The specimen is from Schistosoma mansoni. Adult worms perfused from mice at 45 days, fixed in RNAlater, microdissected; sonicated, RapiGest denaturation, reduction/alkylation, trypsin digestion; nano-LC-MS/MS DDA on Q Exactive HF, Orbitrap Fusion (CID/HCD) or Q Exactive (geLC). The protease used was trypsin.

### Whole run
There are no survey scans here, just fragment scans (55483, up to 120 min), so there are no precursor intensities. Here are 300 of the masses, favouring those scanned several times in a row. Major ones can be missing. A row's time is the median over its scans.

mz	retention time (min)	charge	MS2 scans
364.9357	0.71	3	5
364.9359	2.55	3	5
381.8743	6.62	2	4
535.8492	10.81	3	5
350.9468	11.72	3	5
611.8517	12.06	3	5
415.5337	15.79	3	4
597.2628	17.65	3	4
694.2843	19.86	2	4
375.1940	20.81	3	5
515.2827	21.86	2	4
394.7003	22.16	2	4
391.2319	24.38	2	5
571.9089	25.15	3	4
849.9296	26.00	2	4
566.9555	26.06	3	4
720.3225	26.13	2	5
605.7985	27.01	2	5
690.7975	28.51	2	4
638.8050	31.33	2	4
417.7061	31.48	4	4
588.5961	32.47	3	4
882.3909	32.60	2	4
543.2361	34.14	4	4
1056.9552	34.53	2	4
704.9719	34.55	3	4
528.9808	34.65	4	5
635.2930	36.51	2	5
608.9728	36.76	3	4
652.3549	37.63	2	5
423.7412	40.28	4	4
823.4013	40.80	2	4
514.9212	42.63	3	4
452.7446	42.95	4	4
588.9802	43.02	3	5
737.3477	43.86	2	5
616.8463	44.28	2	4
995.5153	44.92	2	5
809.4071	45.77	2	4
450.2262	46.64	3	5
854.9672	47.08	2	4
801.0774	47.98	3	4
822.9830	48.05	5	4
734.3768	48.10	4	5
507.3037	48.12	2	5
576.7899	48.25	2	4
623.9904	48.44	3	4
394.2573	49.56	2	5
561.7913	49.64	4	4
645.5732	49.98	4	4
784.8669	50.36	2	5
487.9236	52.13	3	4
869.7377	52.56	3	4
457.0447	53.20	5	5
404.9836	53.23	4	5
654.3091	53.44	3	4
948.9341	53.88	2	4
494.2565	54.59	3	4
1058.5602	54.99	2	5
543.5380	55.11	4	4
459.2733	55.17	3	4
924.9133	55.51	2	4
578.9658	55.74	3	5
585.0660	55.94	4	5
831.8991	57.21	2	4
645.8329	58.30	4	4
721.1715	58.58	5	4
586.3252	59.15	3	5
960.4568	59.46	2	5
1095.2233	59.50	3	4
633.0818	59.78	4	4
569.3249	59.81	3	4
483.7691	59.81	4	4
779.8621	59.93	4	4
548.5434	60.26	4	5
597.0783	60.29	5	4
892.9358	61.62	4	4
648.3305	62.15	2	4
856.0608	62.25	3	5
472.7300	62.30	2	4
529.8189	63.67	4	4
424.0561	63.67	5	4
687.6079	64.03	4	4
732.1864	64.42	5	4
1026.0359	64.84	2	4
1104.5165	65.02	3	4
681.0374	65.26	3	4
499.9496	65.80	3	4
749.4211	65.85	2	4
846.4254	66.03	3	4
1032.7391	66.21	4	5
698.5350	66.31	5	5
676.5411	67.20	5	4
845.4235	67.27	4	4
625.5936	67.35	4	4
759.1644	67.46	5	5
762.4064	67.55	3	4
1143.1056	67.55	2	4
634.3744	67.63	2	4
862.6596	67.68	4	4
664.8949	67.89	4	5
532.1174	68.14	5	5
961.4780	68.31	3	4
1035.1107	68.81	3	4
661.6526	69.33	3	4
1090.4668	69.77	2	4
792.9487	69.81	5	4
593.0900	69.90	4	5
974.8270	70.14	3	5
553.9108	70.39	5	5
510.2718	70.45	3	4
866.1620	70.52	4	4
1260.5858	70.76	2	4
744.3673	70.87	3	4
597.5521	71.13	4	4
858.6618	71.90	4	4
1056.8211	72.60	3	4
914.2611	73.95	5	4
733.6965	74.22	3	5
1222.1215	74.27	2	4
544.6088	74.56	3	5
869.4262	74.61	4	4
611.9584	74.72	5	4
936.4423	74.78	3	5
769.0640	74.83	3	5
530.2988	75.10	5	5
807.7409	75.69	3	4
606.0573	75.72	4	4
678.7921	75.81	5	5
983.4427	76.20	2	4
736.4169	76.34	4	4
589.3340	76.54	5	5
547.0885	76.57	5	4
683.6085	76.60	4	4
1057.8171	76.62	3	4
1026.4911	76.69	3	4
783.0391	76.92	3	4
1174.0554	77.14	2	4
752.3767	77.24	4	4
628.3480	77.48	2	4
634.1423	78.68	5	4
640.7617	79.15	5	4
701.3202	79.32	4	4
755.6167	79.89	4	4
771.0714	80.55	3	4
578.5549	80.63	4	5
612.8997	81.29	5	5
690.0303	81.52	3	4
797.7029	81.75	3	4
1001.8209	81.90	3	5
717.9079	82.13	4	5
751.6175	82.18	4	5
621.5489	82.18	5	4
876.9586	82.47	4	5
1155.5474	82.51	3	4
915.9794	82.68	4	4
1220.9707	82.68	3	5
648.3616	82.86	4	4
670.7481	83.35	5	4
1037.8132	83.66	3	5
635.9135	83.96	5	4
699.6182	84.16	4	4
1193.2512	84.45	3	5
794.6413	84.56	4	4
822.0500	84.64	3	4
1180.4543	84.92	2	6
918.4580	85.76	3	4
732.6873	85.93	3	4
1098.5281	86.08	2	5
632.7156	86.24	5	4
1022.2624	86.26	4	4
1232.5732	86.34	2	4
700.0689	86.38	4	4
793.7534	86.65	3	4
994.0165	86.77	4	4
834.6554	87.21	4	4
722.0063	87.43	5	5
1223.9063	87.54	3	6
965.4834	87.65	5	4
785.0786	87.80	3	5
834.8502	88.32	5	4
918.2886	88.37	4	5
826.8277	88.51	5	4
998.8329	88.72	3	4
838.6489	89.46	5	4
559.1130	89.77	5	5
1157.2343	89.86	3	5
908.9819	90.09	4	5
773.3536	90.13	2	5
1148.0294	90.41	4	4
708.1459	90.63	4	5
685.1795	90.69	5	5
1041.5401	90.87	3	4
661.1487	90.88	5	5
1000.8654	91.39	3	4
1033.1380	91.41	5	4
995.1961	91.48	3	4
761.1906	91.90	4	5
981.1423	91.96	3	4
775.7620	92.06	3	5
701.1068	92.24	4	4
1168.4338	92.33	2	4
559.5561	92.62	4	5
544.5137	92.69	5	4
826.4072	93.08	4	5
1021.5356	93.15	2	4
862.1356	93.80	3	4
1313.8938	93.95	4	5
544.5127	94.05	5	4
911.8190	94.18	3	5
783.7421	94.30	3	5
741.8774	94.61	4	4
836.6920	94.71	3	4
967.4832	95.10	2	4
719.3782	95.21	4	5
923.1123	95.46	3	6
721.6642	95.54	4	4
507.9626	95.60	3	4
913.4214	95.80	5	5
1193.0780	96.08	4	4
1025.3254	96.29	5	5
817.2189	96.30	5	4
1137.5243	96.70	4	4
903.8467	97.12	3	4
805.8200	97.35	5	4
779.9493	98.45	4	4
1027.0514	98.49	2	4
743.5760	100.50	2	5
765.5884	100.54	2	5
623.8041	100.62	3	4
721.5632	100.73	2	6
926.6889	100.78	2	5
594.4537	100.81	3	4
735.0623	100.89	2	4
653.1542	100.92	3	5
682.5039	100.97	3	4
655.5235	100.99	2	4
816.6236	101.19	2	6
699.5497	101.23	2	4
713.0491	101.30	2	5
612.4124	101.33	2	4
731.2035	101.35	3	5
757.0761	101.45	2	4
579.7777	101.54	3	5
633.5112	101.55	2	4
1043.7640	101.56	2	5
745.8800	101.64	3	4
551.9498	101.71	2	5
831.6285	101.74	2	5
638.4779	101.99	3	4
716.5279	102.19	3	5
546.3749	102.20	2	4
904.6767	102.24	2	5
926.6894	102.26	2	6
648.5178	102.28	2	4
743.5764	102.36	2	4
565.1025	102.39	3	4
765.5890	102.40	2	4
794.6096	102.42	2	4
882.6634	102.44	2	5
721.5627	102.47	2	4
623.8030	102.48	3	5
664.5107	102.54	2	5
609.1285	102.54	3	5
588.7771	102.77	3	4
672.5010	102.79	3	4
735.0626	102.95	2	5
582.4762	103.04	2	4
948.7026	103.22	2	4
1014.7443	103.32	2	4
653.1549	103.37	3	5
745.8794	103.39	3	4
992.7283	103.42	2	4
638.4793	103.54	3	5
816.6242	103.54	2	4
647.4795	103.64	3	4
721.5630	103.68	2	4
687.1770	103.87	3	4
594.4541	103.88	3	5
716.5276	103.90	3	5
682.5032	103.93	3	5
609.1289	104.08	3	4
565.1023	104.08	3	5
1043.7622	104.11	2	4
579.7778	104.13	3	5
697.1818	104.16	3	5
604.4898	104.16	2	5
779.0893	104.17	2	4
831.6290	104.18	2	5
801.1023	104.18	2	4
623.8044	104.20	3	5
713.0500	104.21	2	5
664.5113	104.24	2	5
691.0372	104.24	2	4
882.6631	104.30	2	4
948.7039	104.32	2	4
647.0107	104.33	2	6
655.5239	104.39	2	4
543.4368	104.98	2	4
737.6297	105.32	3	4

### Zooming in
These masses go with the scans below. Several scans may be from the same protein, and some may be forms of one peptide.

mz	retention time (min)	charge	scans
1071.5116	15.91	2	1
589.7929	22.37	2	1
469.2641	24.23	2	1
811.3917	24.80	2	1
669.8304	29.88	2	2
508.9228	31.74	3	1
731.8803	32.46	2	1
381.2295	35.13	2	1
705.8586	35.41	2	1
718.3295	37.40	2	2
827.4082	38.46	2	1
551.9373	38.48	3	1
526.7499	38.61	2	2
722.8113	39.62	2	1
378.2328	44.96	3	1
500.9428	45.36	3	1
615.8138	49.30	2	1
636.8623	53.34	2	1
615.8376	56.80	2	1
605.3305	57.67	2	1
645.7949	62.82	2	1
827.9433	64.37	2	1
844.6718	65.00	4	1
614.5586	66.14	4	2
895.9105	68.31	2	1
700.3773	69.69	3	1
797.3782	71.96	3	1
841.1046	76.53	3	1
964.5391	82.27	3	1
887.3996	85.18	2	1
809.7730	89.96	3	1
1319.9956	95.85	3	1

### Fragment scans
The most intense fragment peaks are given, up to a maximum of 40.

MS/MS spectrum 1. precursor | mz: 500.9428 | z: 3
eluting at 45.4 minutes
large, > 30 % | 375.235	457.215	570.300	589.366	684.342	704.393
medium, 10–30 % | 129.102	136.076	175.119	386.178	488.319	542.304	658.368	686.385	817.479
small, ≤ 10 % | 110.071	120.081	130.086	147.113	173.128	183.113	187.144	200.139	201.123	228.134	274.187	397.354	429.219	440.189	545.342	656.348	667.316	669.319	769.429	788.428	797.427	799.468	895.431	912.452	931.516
Leading candidate: NRDAINLDTLTVR
P(correct): 99%
Protein: Small nuclear ribonucleoprotein Sm D1 (c6749_g1_i1, A0A146MGC1)
Interpreted peaks: 173.128 TV-28 internal | 175.119 y1 | 183.113 TV-18 internal | 200.139 IN-28 internal | 201.123 TV internal | 228.134 IN internal | 274.187 y2 | 375.235 y3 | 386.178 b3 | 429.219 a4 | 440.189 b4-17 | 457.215 b4 | 488.319 y4 | 542.304 a5 | 570.300 b5 | 589.366 y5 | 656.348 a6 | 667.316 b6-17 | 684.342 b6 | 686.385 y6-18 | 704.393 y6 | 769.429 a7 | 797.427 b7 | 799.468 y7-18 | 817.479 y7 | 895.431 b8-17 | 912.452 b8 | 931.516 y8

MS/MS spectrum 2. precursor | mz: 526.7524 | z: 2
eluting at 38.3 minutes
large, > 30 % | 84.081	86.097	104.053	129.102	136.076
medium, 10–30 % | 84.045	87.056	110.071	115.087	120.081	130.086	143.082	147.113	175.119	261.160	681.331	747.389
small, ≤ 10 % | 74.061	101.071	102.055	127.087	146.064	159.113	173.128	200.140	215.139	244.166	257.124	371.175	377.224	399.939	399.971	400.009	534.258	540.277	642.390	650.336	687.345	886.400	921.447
Leading candidate: MSSPC[Carbamidomethyl]LMVK
P(correct): 99%
Protein: Nocturnin (A0A3Q0KJY7)
Interpreted peaks: 84.081 Imm-K-17 | 86.097 Imm-L/I | 104.053 Imm-M | 129.102 y1-18 | 130.086 y1-17 | 147.113 y1 | 371.175 PC[Carbamidomethyl]L internal | 377.224 y3 | 650.336 y5 | 747.389 y6 | 921.447 y8

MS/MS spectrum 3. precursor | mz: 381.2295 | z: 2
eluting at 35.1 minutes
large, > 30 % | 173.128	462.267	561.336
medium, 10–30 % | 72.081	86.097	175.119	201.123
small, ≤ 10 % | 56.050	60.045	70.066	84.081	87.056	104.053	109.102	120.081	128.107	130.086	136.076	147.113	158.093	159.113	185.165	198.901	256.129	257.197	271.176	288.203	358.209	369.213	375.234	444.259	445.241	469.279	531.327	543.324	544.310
Leading candidate: SLVSSLR
P(correct): 99%
Protein: Sugar nucleotide epimerase related (A0A3Q0KDE7)
Interpreted peaks: 60.045 a1 | 72.081 Imm-V | 86.097 Imm-L/I | 158.093 y1-17 | 173.128 a2 | 175.119 y1 | 201.123 b2 | 271.176 y2-17 | 288.203 y2 | 358.209 y3-17 | 369.213 b4-18 | 375.234 y3 | 444.259 y4-18 | 445.241 y4-17 | 462.267 y4 | 543.324 y5-18 | 544.310 y5-17 | 561.336 y5

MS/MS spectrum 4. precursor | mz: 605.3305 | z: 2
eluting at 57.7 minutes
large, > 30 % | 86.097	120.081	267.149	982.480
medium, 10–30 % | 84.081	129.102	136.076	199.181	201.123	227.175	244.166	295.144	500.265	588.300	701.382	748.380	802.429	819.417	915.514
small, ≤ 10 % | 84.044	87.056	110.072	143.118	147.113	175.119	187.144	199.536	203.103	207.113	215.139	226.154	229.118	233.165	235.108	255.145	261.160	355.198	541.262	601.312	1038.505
Leading candidate: FFITLSGAEPK
P(correct): 99%
Protein: Zinc finger CCCH domain-containing protein 14 (A0A3Q0KF86)
Interpreted peaks: 84.044 Imm-E-18 | 84.081 Imm-K-17 | 86.097 Imm-L/I | 120.081 Imm-F | 129.102 y1-18 | 147.113 y1 | 187.144 IT-28 internal | 201.123 LS internal | 215.139 IT internal | 226.154 y2-18 | 233.165 FI-28 internal | 244.166 y2 | 261.160 FI internal | 267.149 a2 | 295.144 b2 | 355.198 y3-18 | 588.300 y6 | 701.382 y7 | 802.429 y8 | 915.514 y9

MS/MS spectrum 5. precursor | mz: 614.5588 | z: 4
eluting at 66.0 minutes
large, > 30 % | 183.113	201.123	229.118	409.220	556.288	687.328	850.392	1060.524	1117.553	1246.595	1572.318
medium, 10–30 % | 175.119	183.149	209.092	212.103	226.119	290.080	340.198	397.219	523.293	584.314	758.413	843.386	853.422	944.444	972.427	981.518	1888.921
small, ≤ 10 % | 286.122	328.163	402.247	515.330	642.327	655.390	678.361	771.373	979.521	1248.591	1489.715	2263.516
Leading candidate: LDPNKGPMIDKEGPIYMFFSR
P(correct): 99%
Protein: RGS domain-containing protein (G4LX25)
Interpreted peaks: 175.119 y1 | 201.123 a2 | 212.103 PN internal | 229.118 b2 | 286.122 GPM internal | 340.198 PNK internal | 397.219 PNKG internal | 409.220 y3 | 556.288 y4 | 687.328 y5 | 850.392 y6 | 853.422 b8 | 1060.524 y8 | 1117.553 y9 | 1246.595 y10 | 1489.715 y12

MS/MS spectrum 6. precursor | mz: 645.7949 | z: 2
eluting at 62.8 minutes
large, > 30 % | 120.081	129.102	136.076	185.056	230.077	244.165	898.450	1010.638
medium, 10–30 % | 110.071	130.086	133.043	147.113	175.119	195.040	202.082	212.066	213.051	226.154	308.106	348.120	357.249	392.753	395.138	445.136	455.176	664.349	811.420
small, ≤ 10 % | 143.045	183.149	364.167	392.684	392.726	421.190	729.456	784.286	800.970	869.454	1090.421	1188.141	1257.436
Leading candidate: DNYSFC[Carbamidomethyl]FLPK
P(correct): 99%
Protein: Nocturnin (A0A3Q0KJY7)
Interpreted peaks: 120.081 Imm-F | 129.102 y1-18 | 130.086 y1-17 | 133.043 Imm-C(cam) | 136.076 Imm-Y | 147.113 y1 | 202.082 a2 | 212.066 b2-18 | 213.051 b2-17 | 226.154 y2-18 | 230.077 b2 | 244.165 y2 | 308.106 FC[Carbamidomethyl] internal | 357.249 y3 | 395.138 SFC[Carbamidomethyl] internal | 421.190 C[Carbamidomethyl]FL internal | 455.176 FC[Carbamidomethyl]F internal | 664.349 y5 | 811.420 y6 | 898.450 y7

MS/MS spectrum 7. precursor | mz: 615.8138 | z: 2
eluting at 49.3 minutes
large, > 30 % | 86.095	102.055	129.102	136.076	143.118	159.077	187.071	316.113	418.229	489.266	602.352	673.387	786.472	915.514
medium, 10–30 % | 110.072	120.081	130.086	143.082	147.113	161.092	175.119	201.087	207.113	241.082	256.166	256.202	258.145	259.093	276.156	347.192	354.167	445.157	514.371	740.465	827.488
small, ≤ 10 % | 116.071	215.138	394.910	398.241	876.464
Leading candidate: DAEELALAAAEK
P(correct): 99%
Protein: Protein farnesyltransferase subunit beta (A0A5K4FCZ0)
Interpreted peaks: 86.095 Imm-L/I | 102.055 Imm-E | 129.102 y1-18 | 130.086 y1-17 | 143.082 AA internal | 147.113 y1 | 159.077 a2 | 187.071 b2 | 201.087 AE internal | 241.082 EE-18 internal | 256.166 ALA internal | 258.145 y2-18 | 259.093 EE internal | 276.156 y2 | 316.113 b3 | 347.192 y3 | 418.229 y4 | 445.157 b4 | 489.266 y5 | 602.352 y6 | 673.387 y7 | 786.472 y8 | 915.514 y9

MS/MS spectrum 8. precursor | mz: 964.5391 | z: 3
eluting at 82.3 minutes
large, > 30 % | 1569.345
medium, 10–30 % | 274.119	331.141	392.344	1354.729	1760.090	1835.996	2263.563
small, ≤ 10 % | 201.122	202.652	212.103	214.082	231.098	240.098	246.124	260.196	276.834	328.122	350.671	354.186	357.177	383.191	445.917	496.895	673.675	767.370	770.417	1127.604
Leading candidate: SWGVLGITEIPLTGLVQSATVTHVGDLK
P(correct): 60%
Alternatives: none of these 40%
Protein: Putative cc2d1b protein (G4VPR4), if the peptide is right
Interpreted peaks: 246.124 a2 | 260.196 y2 | 274.119 b2 | 331.141 b3 | 1127.604 y11 | 1354.729 y13

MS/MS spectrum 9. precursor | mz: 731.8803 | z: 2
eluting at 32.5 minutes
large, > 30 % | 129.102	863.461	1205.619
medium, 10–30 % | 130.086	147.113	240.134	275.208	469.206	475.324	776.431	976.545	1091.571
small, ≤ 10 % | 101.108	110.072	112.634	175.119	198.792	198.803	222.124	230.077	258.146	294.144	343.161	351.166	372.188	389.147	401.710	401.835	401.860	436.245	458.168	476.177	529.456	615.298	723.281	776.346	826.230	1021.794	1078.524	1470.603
Leading candidate: EKNDLSWDSIKK
P(correct): 99%
Protein: Sugar nucleotide epimerase related (A0A3Q0KDE7)
Interpreted peaks: 101.108 Imm-K | 129.102 y1-18 | 130.086 y1-17 | 147.113 y1 | 230.077 ND internal | 240.134 b2-18 | 258.146 b2 | 275.208 y2 | 343.161 NDL internal | 372.188 b3 | 389.147 SWD internal | 469.206 b4-18 | 475.324 y4 | 476.177 SWDS internal | 776.431 y6 | 863.461 y7 | 976.545 y8 | 1091.571 y9 | 1205.619 y10

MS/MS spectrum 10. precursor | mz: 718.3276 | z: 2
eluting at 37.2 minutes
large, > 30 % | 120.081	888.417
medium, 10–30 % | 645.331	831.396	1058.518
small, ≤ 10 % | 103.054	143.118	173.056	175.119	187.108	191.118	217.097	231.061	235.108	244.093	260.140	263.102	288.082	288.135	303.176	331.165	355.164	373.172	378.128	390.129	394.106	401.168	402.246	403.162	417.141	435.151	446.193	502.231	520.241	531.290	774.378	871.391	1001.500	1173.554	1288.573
Leading candidate: FDDGLGGENEVQR
P(correct): 99%
Protein: 26S proteasome regulatory subunit 7 (G4V969)
Interpreted peaks: 120.081 Imm-F | 173.056 DG internal | 175.119 y1 | 231.061 DD internal | 235.108 a2 | 244.093 EN internal | 263.102 b2 | 288.082 DDG internal | 303.176 y2 | 378.128 b3 | 401.168 DDGL internal | 402.246 y3 | 417.141 b4-18 | 435.151 b4 | 531.290 y4 | 645.331 y5 | 774.378 y6 | 831.396 y7 | 871.391 y8-17 | 888.417 y8 | 1001.500 y9 | 1058.518 y10 | 1173.554 y11 | 1288.573 y12

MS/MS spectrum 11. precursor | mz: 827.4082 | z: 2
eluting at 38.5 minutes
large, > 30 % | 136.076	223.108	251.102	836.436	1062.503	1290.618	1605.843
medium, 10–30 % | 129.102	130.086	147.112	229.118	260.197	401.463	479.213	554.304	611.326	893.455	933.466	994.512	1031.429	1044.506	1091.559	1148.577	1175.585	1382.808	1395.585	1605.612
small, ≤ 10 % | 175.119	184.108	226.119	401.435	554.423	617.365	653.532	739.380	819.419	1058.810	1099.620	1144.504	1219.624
Leading candidate: SYIDLENSDKNDLK
P(correct): 90%
Protein: Nocturnin (A0A3Q0KJY7)
Interpreted peaks: 129.102 y1-18 | 130.086 y1-17 | 136.076 Imm-Y | 147.112 y1 | 223.108 a2 | 229.118 ID internal | 251.102 b2 | 260.197 y2 | 479.213 b4 | 617.365 y5 | 819.419 y7 | 933.466 y8 | 1062.503 y9 | 1175.585 y10 | 1290.618 y11

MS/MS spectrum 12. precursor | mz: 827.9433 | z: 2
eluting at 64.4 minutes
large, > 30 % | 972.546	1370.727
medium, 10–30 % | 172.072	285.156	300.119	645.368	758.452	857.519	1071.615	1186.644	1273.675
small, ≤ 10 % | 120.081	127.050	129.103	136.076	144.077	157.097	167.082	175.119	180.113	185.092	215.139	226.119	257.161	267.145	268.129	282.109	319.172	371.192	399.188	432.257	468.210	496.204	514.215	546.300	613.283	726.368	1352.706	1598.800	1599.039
Leading candidate: NGLPSDVDVIVNLSGR
P(correct): 99%
Protein: Sugar nucleotide epimerase related (A0A3Q0KDE7)
Interpreted peaks: 144.077 a2 | 157.097 PS-28 internal | 167.082 PS-18 internal | 172.072 b2 | 175.119 y1 | 185.092 PS internal | 257.161 a3 | 267.145 b3-18 | 268.129 b3-17 | 282.109 PSD-18 internal | 285.156 b3 | 300.119 PSD internal | 319.172 y3 | 399.188 PSDV internal | 432.257 y4 | 514.215 PSDVD internal | 546.300 y5 | 613.283 PSDVDV internal | 645.368 y6 | 758.452 y7 | 857.519 y8 | 972.546 y9 | 1071.615 y10 | 1186.644 y11 | 1273.675 y12 | 1352.706 y13-18 | 1370.727 y13

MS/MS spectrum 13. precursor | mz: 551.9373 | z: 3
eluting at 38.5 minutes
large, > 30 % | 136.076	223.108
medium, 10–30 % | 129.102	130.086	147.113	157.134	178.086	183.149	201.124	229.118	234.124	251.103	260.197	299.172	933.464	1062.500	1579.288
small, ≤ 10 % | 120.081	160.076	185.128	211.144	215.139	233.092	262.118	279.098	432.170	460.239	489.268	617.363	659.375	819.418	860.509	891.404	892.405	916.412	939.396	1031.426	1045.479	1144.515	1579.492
Same neutral mass as scan 11, in a different charge state and at about the same time. Shared peaks include that scan's b2, y1, y2, y5, y7, y8 and y9.
Leading candidate: SYIDLENSDKNDLK
P(correct): 99%
Protein: Nocturnin (A0A3Q0KJY7)
Interpreted peaks: 129.102 y1-18 | 130.086 y1-17 | 136.076 Imm-Y | 147.113 y1 | 201.124 ID-28 internal | 223.108 a2 | 229.118 ID internal | 233.092 b2-18 | 251.103 b2 | 260.197 y2 | 489.268 y4 | 617.363 y5 | 819.418 y7 | 933.464 y8 | 1045.479 y9-17 | 1062.500 y9

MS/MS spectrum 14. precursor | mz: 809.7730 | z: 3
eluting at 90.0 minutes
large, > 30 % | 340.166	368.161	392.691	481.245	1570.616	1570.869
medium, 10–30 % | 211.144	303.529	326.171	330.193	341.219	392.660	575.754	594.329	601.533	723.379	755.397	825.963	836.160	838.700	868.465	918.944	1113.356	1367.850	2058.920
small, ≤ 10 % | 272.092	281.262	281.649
Leading candidate: [Carbamidomethyl]-YFILPESLPLDTLLIDEGPPK
P(correct): 40%
Alternatives: none of these 60%
Protein: Small nuclear ribonucleoprotein Sm D1 (c6749_g1_i1, A0A146MGC1), if the peptide is right
Interpreted peaks: 326.171 PLD internal | 340.166 a2 | 341.219 y3 | 368.161 b2 | 481.245 b3 | 594.329 b4 | 755.397 y7

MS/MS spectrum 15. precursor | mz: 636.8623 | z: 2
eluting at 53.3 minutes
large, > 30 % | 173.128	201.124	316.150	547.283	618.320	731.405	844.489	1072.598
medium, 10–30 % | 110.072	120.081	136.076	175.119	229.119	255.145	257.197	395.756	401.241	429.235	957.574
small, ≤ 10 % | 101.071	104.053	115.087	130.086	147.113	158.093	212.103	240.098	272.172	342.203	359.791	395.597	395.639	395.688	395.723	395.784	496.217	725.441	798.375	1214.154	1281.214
Leading candidate: SIDIILASTSPR
P(correct): 99%
Protein: Putative maf protein (A0A3Q0KGM9)
Interpreted peaks: 158.093 y1-17 | 173.128 a2 | 175.119 y1 | 201.124 b2 | 229.119 ID internal | 255.145 y2-17 | 272.172 y2 | 316.150 b3 | 342.203 IDI internal | 401.241 a4 | 429.235 b4 | 547.283 y5 | 618.320 y6 | 731.405 y7 | 844.489 y8 | 957.574 y9 | 1072.598 y10

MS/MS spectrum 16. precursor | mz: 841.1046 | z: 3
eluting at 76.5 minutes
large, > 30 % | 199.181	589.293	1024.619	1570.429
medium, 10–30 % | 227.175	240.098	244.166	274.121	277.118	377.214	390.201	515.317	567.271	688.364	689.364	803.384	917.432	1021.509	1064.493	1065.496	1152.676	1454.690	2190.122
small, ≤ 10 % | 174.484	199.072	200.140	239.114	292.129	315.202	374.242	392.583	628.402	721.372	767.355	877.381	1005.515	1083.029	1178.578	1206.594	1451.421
Leading candidate: ESLSGETVFYQQQPWLLLSAPK
P(correct): 90%
Protein: Putative cc2d1b protein (G4VPR4)
Interpreted peaks: 199.072 b2-18 | 244.166 y2 | 315.202 y3 | 515.317 y5 | 628.402 y6 | 803.384 b8 | 1024.619 y9 | 1152.676 y10
Probable second peptide in the scan: IIFELFNDVPDTTR [z=2] - 227.175 b2 | 374.242 b3 | 377.214 y3 | 589.293 y5 | 688.364 y6 | 917.432 y8 | 1064.493 y9

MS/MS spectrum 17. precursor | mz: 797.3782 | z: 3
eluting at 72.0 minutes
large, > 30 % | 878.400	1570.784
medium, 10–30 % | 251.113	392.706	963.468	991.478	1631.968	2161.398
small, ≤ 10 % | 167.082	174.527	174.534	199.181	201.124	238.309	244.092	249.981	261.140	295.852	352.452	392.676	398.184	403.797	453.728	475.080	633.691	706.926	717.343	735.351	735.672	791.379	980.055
Leading candidate: [Acetyl]-AHFLSHVEYC[Carbamidomethyl]LISC[Carbamidomethyl]QDQLK
P(correct): 90%
Protein: Protein rogdi (A0A3Q0KMR3)
Interpreted peaks: 251.113 b2 | 398.184 b3 | 717.343 b6-18 | 735.351 b6 | 791.379 y6 | 878.400 y7 | 963.468 b8 | 991.478 y8

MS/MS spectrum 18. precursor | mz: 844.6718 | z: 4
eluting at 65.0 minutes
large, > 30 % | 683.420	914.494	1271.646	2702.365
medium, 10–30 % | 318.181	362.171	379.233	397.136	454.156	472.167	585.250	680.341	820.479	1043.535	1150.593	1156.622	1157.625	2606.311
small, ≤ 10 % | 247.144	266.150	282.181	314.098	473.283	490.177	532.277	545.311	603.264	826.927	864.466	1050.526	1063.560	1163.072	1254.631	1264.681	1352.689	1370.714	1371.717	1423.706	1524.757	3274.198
Leading candidate: ESDTGLAPPALWDLAADKTC[Carbamidomethyl]LSNEHPLQVAR
P(correct): 90%
Protein: 26S proteasome regulatory subunit 7 (G4V969)
Interpreted peaks: 266.150 APP internal | 282.181 LAP internal | 314.098 b3-18 | 379.233 LAPP internal | 472.167 b5-18 | 473.283 y4 | 490.177 b5 | 585.250 b6-18 | 603.264 b6 | 680.341 PPALWD internal | 683.420 y6 | 820.479 y7 | 826.927 y14^2 | 1063.560 y9 | 1150.593 y10 | 1254.631 y22^2 | 1423.706 y12 | 1524.757 y13 | 2702.365 y24

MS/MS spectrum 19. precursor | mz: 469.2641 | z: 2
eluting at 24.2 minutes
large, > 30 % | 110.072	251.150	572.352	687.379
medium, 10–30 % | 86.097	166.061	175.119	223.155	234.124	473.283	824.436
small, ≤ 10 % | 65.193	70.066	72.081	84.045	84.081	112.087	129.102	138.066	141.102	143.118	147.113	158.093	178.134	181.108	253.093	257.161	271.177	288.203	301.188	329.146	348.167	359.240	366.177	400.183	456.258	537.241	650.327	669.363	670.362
Leading candidate: LHDVNALR
P(correct): 99%
Protein: RGS domain-containing protein (G4LX25)
Interpreted peaks: 72.081 Imm-V | 86.097 Imm-L/I | 110.072 Imm-H | 112.087 Imm-R-17 | 158.093 y1-17 | 175.119 y1 | 223.155 a2 | 251.150 b2 | 253.093 HD internal | 271.177 y2-17 | 288.203 y2 | 329.146 DVN internal | 348.167 b3-18 | 359.240 y3 | 366.177 b3 | 400.183 DVNA internal | 456.258 y4-17 | 473.283 y4 | 572.352 y5 | 650.327 b6 | 669.363 y6-18 | 687.379 y6 | 824.436 y7

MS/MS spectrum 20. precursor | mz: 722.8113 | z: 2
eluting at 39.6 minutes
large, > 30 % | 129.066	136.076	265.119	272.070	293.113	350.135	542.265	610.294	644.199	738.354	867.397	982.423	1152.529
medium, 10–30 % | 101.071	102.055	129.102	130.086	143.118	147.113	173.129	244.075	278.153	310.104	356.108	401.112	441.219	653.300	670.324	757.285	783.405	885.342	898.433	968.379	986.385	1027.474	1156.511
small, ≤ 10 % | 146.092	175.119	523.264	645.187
Leading candidate: QC[Carbamidomethyl]EEDIQTYMK
P(correct): 99%
Protein: 26S proteasome regulatory subunit 7 (G4V969)
Interpreted peaks: 101.071 a1 | 102.055 Imm-E | 129.102 y1-18 | 130.086 y1-17 | 136.076 Imm-Y | 147.113 y1 | 265.119 TY internal | 272.070 b2-17 | 278.153 y2 | 401.112 b3-17 | 441.219 y3 | 542.265 y4 | 644.199 b5-18 | 645.187 b5-17 | 653.300 y5-17 | 670.324 y5 | 757.285 b6-18 | 783.405 y6 | 885.342 b7-18 | 898.433 y7 | 986.385 b8-18 | 1027.474 y8 | 1156.511 y9

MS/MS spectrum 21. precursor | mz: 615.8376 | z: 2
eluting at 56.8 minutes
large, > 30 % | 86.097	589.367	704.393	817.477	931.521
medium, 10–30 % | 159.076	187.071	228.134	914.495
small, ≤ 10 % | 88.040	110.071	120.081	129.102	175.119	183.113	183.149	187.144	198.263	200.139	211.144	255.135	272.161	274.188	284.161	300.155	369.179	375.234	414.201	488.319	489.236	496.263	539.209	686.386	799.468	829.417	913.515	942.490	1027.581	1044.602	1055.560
Relative to scan 1, the neutral mass is about 270.15 Da lighter. The peaks in common include that scan's y1, y2, y3, y4, y5, y6, y7 and y8. Shifted by that mass: scan 1's b4 to 187.071 (b2 here), b5 to 300.155 (b3 here), b6 to 414.201 (b4 here).
Leading candidate: DAINLDTLTVR
P(correct): 99%
Protein: Small nuclear ribonucleoprotein Sm D1 (c6749_g1_i1, A0A146MGC1)
Interpreted peaks: 86.097 Imm-L/I | 88.040 a1 | 159.076 a2 | 175.119 y1 | 187.071 b2 | 200.139 IN-28 internal | 228.134 IN internal | 272.161 a3 | 274.188 y2 | 300.155 b3 | 375.234 y3 | 414.201 b4 | 488.319 y4 | 589.367 y5 | 686.386 y6-18 | 704.393 y6 | 799.468 y7-18 | 817.477 y7 | 913.515 y8-18 | 914.495 y8-17 | 931.521 y8 | 1027.581 y9-17 | 1044.602 y9

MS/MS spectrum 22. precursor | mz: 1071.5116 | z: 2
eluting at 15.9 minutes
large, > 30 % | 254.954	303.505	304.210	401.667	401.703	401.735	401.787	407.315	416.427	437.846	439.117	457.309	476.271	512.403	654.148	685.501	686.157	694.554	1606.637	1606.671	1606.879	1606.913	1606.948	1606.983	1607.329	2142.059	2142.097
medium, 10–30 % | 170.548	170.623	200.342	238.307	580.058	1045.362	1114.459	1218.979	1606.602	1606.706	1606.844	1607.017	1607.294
Leading candidate: unassigned

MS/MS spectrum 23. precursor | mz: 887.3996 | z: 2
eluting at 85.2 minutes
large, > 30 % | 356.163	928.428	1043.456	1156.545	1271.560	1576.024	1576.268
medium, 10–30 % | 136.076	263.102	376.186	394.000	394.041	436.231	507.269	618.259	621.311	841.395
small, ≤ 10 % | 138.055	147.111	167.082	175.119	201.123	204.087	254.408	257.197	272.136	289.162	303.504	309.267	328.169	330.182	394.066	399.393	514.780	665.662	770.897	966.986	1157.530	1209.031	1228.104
Leading candidate: [Gln->pyro-Glu]-QMLFDLDSGYNAFNR
P(correct): 99%
Protein: Vacuolar protein sorting-associated protein 28 homolog (A0A3Q0KH76)
Interpreted peaks: 136.076 Imm-Y | 175.119 y1 | 263.102 FD internal | 272.136 y2-17 | 289.162 y2 | 328.169 a3 | 356.163 b3 | 376.186 LFD internal | 436.231 y3 | 507.269 y4 | 618.259 b5 | 621.311 y5 | 841.395 y7 | 928.428 y8 | 1043.456 y9 | 1156.545 y10 | 1271.560 y11

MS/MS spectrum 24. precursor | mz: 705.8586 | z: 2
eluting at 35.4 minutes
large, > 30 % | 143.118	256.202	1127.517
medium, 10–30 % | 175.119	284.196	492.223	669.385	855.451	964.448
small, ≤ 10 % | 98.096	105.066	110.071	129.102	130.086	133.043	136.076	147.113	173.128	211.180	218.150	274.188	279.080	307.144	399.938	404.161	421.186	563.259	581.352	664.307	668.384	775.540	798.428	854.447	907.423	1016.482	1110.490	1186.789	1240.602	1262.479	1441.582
Leading candidate: no peptide assigned

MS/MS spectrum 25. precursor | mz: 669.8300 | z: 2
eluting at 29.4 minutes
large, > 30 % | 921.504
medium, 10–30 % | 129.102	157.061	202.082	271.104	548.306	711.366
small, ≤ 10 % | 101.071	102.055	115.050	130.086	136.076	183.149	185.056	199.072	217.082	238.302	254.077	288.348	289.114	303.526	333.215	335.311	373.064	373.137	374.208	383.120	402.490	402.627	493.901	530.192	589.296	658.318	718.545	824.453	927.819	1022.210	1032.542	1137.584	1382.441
Leading candidate: SNSEPIYSQSVK
P(correct): 99%
Protein: Putative cc2d1b protein (G4VPR4)
Interpreted peaks: 101.071 Imm-Q | 102.055 Imm-E | 129.102 y1-18 | 130.086 y1-17 | 136.076 Imm-Y | 185.056 b2-17 | 199.072 SE-18 internal | 202.082 b2 | 217.082 SE internal | 271.104 b3-18 | 289.114 b3 | 333.215 y3 | 374.208 PIY internal | 548.306 y5 | 589.296 PIYSQ internal | 711.366 y6 | 824.453 y7 | 921.504 y8 | 1032.542 y9-18 | 1137.584 y10

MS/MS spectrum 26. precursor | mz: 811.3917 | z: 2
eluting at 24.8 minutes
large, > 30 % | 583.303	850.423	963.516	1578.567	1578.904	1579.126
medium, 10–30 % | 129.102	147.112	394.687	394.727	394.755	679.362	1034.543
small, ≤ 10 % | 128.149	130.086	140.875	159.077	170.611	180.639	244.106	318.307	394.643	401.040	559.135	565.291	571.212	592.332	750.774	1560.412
Leading candidate: ASSNNNALGNSSGSTLK
P(correct): 90%
Protein: Putative cc2d1b protein (G4VPR4)
Interpreted peaks: 129.102 y1-18 | 130.086 y1-17 | 147.112 y1 | 159.077 b2 | 571.212 b6-17 | 592.332 y6 | 679.362 y7 | 850.423 y9 | 963.516 y10 | 1034.543 y11

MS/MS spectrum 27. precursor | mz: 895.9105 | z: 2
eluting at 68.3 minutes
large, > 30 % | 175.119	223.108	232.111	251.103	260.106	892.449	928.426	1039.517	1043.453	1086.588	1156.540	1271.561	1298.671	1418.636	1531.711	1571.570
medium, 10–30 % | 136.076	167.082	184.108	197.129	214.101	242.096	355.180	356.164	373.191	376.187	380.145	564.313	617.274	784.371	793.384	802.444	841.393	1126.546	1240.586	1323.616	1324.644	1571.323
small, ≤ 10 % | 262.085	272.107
Relative to scan 23, the neutral mass is about 17.02 Da heavier. Recurring here: scan 23's y1, y7, y8, y9, y10 and y11. Shifted by that mass: scan 23's b3 to 373.191.
Leading candidate: QMLFDLDSGYNAFNR
P(correct): 99%
Protein: Vacuolar protein sorting-associated protein 28 homolog (A0A3Q0KH76)
Interpreted peaks: 136.076 Imm-Y | 175.119 y1 | 232.111 a2 | 242.096 b2-18 | 260.106 b2 | 355.180 b3-18 | 356.164 b3-17 | 373.191 b3 | 376.187 LFD internal | 617.274 b5-18 | 784.371 y6 | 841.393 y7 | 928.426 y8 | 1043.453 y9 | 1156.540 y10 | 1271.561 y11 | 1418.636 y12 | 1531.711 y13

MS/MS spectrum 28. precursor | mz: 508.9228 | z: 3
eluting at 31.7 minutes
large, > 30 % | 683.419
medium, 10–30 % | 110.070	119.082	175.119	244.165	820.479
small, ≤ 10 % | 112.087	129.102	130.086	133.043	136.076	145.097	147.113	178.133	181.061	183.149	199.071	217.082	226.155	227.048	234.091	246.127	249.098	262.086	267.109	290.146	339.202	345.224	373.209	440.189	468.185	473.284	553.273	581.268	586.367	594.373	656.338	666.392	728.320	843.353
Against scan 18, this peptide measures about 1850.91 Da lighter. The peaks in common include scan 18's y4, y6 and y7.
Leading candidate: TC[Carbamidomethyl]LSNEHPLQVAR
P(correct): 99%
Protein: 26S proteasome regulatory subunit 7 (G4V969)
Interpreted peaks: 110.070 Imm-H | 112.087 Imm-R-17 | 133.043 Imm-C(cam) | 175.119 y1 | 234.091 a2 | 249.098 EH-18 internal | 262.086 b2 | 267.109 EH internal | 339.202 PLQ internal | 345.224 y3 | 468.185 SNEH internal | 473.284 y4 | 586.367 y5 | 666.392 y6-17 | 683.419 y6 | 820.479 y7

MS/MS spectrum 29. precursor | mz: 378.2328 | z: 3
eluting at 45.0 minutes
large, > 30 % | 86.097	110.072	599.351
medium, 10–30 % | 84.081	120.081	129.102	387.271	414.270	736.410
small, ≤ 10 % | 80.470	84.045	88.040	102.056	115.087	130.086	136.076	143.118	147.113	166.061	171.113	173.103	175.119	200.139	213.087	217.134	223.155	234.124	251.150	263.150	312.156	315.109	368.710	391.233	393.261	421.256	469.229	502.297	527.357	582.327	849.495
Leading candidate: LGILHPDVIR
P(correct): 99%
Protein: Phenylalanine--tRNA ligase beta subunit (A0A3Q0KJB0)
Interpreted peaks: 86.097 Imm-L/I | 88.040 Imm-D | 110.072 Imm-H | 143.118 a2 | 171.113 b2 | 175.119 y1 | 213.087 PD internal | 223.155 LH-28 internal | 251.150 LH internal | 312.156 PDV internal | 368.710 y6^2 | 387.271 y3 | 421.256 GILH internal | 502.297 y4 | 582.327 y5-17 | 599.351 y5 | 736.410 y6 | 849.495 y7

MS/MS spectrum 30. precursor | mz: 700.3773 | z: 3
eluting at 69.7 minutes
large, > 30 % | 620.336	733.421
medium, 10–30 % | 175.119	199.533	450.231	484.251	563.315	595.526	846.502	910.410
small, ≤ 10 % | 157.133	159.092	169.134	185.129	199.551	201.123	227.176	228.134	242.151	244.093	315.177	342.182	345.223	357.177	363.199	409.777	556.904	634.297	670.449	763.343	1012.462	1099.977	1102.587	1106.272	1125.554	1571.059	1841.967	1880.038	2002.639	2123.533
Leading candidate: ADAGLNNIQDLQLLGLSTSR
P(correct): 90%
Protein: RGS domain-containing protein (A0A5K4F0B8)
Interpreted peaks: 175.119 y1 | 201.123 LS internal | 227.176 LL internal | 228.134 LN internal | 242.151 IQ internal | 244.093 QD internal | 357.177 IQD internal | 363.199 y3 | 450.231 y4 | 563.315 y5 | 620.336 y6 | 733.421 y7 | 846.502 y8 | 1012.462 b10 | 1125.554 b11

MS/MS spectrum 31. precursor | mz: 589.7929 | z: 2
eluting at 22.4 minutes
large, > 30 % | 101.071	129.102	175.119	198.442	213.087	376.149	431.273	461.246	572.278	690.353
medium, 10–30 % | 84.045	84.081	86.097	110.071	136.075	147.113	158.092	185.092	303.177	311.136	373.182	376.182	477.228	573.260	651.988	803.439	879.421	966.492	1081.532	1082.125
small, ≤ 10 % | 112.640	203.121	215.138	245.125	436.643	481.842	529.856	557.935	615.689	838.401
Leading candidate: PDYLGSDQRK
P(correct): 99%
Protein: 26S proteasome regulatory subunit 7 (G4V969)
Interpreted peaks: 84.045 Imm-Q-17 | 84.081 Imm-K-17 | 86.097 Imm-L/I | 101.071 Imm-Q | 129.102 y1-18 | 136.075 Imm-Y | 147.113 y1 | 185.092 a2 | 213.087 b2 | 376.149 b3 | 431.273 y3 | 690.353 y6 | 803.439 y7 | 966.492 y8 | 1081.532 y9

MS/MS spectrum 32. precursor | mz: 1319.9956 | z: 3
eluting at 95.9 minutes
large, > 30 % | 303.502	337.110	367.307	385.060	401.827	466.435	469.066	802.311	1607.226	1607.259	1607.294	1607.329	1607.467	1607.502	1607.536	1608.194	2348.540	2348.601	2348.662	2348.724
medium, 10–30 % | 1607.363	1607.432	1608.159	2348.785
Leading candidate: unidentified

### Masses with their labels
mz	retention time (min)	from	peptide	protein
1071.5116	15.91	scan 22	not assigned	-
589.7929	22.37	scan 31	PDYLGSDQRK	26S proteasome regulatory subunit 7 (G4V969)
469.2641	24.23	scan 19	LHDVNALR	RGS domain-containing protein (G4LX25)
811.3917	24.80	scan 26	ASSNNNALGNSSGSTLK	Putative cc2d1b protein (G4VPR4)
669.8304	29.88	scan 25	SNSEPIYSQSVK	Putative cc2d1b protein (G4VPR4)
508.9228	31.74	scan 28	TC[Carbamidomethyl]LSNEHPLQVAR	26S proteasome regulatory subunit 7 (G4V969)
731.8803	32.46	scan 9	EKNDLSWDSIKK	Sugar nucleotide epimerase related (A0A3Q0KDE7)
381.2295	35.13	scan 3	SLVSSLR	Sugar nucleotide epimerase related (A0A3Q0KDE7)
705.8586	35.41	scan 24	not assigned	-
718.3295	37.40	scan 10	FDDGLGGENEVQR	26S proteasome regulatory subunit 7 (G4V969)
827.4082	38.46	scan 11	SYIDLENSDKNDLK	Nocturnin (A0A3Q0KJY7)
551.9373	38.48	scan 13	SYIDLENSDKNDLK	Nocturnin (A0A3Q0KJY7)
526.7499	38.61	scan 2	MSSPC[Carbamidomethyl]LMVK	Nocturnin (A0A3Q0KJY7)
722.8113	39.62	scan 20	QC[Carbamidomethyl]EEDIQTYMK	26S proteasome regulatory subunit 7 (G4V969)
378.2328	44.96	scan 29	LGILHPDVIR	Phenylalanine--tRNA ligase beta subunit (A0A3Q0KJB0)
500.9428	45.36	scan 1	NRDAINLDTLTVR	Small nuclear ribonucleoprotein Sm D1 (A0A146MGC1)
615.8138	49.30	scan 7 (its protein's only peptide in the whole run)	DAEELALAAAEK	Protein farnesyltransferase subunit beta (A0A5K4FCZ0) (rests on one peptide)
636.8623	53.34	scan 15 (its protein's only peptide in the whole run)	SIDIILASTSPR	Putative maf protein (A0A3Q0KGM9) (rests on one peptide)
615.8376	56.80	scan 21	DAINLDTLTVR	Small nuclear ribonucleoprotein Sm D1 (A0A146MGC1)
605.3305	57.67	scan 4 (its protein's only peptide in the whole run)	FFITLSGAEPK	Zinc finger CCCH domain-containing protein 14 (A0A3Q0KF86) (rests on one peptide)
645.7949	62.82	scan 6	DNYSFC[Carbamidomethyl]FLPK	Nocturnin (A0A3Q0KJY7)
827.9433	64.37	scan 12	NGLPSDVDVIVNLSGR	Sugar nucleotide epimerase related (A0A3Q0KDE7)
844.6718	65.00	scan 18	ESDTGLAPPALWDLAADKTC[Carbamidomethyl]LSNEHPLQVAR	26S proteasome regulatory subunit 7 (G4V969)
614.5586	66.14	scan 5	LDPNKGPMIDKEGPIYMFFSR	RGS domain-containing protein (G4LX25)
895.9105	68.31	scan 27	QMLFDLDSGYNAFNR	Vacuolar protein sorting-associated protein 28 homolog (A0A3Q0KH76)
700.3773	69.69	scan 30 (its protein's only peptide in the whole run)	ADAGLNNIQDLQLLGLSTSR	RGS domain-containing protein (A0A5K4F0B8) (rests on one peptide)
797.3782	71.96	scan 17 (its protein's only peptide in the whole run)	[Acetyl]-AHFLSHVEYC[Carbamidomethyl]LISC[Carbamidomethyl]QDQLK	Protein rogdi (A0A3Q0KMR3) (rests on one peptide)
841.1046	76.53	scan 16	ESLSGETVFYQQQPWLLLSAPK	Putative cc2d1b protein (G4VPR4)
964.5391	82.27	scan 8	SWGVLGITEIPLTGLVQSATVTHVGDLK (uncertain)	Putative cc2d1b protein (G4VPR4), if the peptide is right
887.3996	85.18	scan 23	[Gln->pyro-Glu]-QMLFDLDSGYNAFNR	Vacuolar protein sorting-associated protein 28 homolog (A0A3Q0KH76)
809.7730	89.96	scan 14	[Carbamidomethyl]-YFILPESLPLDTLLIDEGPPK (only a guess)	Small nuclear ribonucleoprotein Sm D1 (A0A146MGC1), if the peptide is right
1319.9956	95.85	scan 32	not assigned	-

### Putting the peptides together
- Scans 1 and 21: 2 peptides of Small nuclear ribonucleoprotein Sm D1 (c6749_g1_i1, A0A146MGC1). These scans cover residues 49-61 of its 125 residues. Scan 14 may belong here too.
- Scans 2, 6, 11 and 13: 3 peptides of Nocturnin (A0A3Q0KJY7). These scans cover residues 14-27 and 97-115 of its 338 residues.
- Scans 3, 9 and 12: 3 peptides of Sugar nucleotide epimerase related (A0A3Q0KDE7). These scans cover residues 15-21 and 36-63 of its 310 residues.
- Scans 5 and 19: 2 peptides of RGS domain-containing protein (G4LX25). These scans cover residues 156-163 and 251-271 of its 306 residues.
- Scans 10, 18, 20, 28 and 31: 5 peptides of 26S proteasome regulatory subunit 7 (G4V969). These scans cover residues 2-11, 47-57, 67-97 and 285-297 of its 433 residues.
- Scans 16, 25 and 26: 3 peptides of Putative cc2d1b protein (G4VPR4). These scans cover residues 208-224, 670-681 and 760-781 of its 880 residues. Scan 8 may belong here too.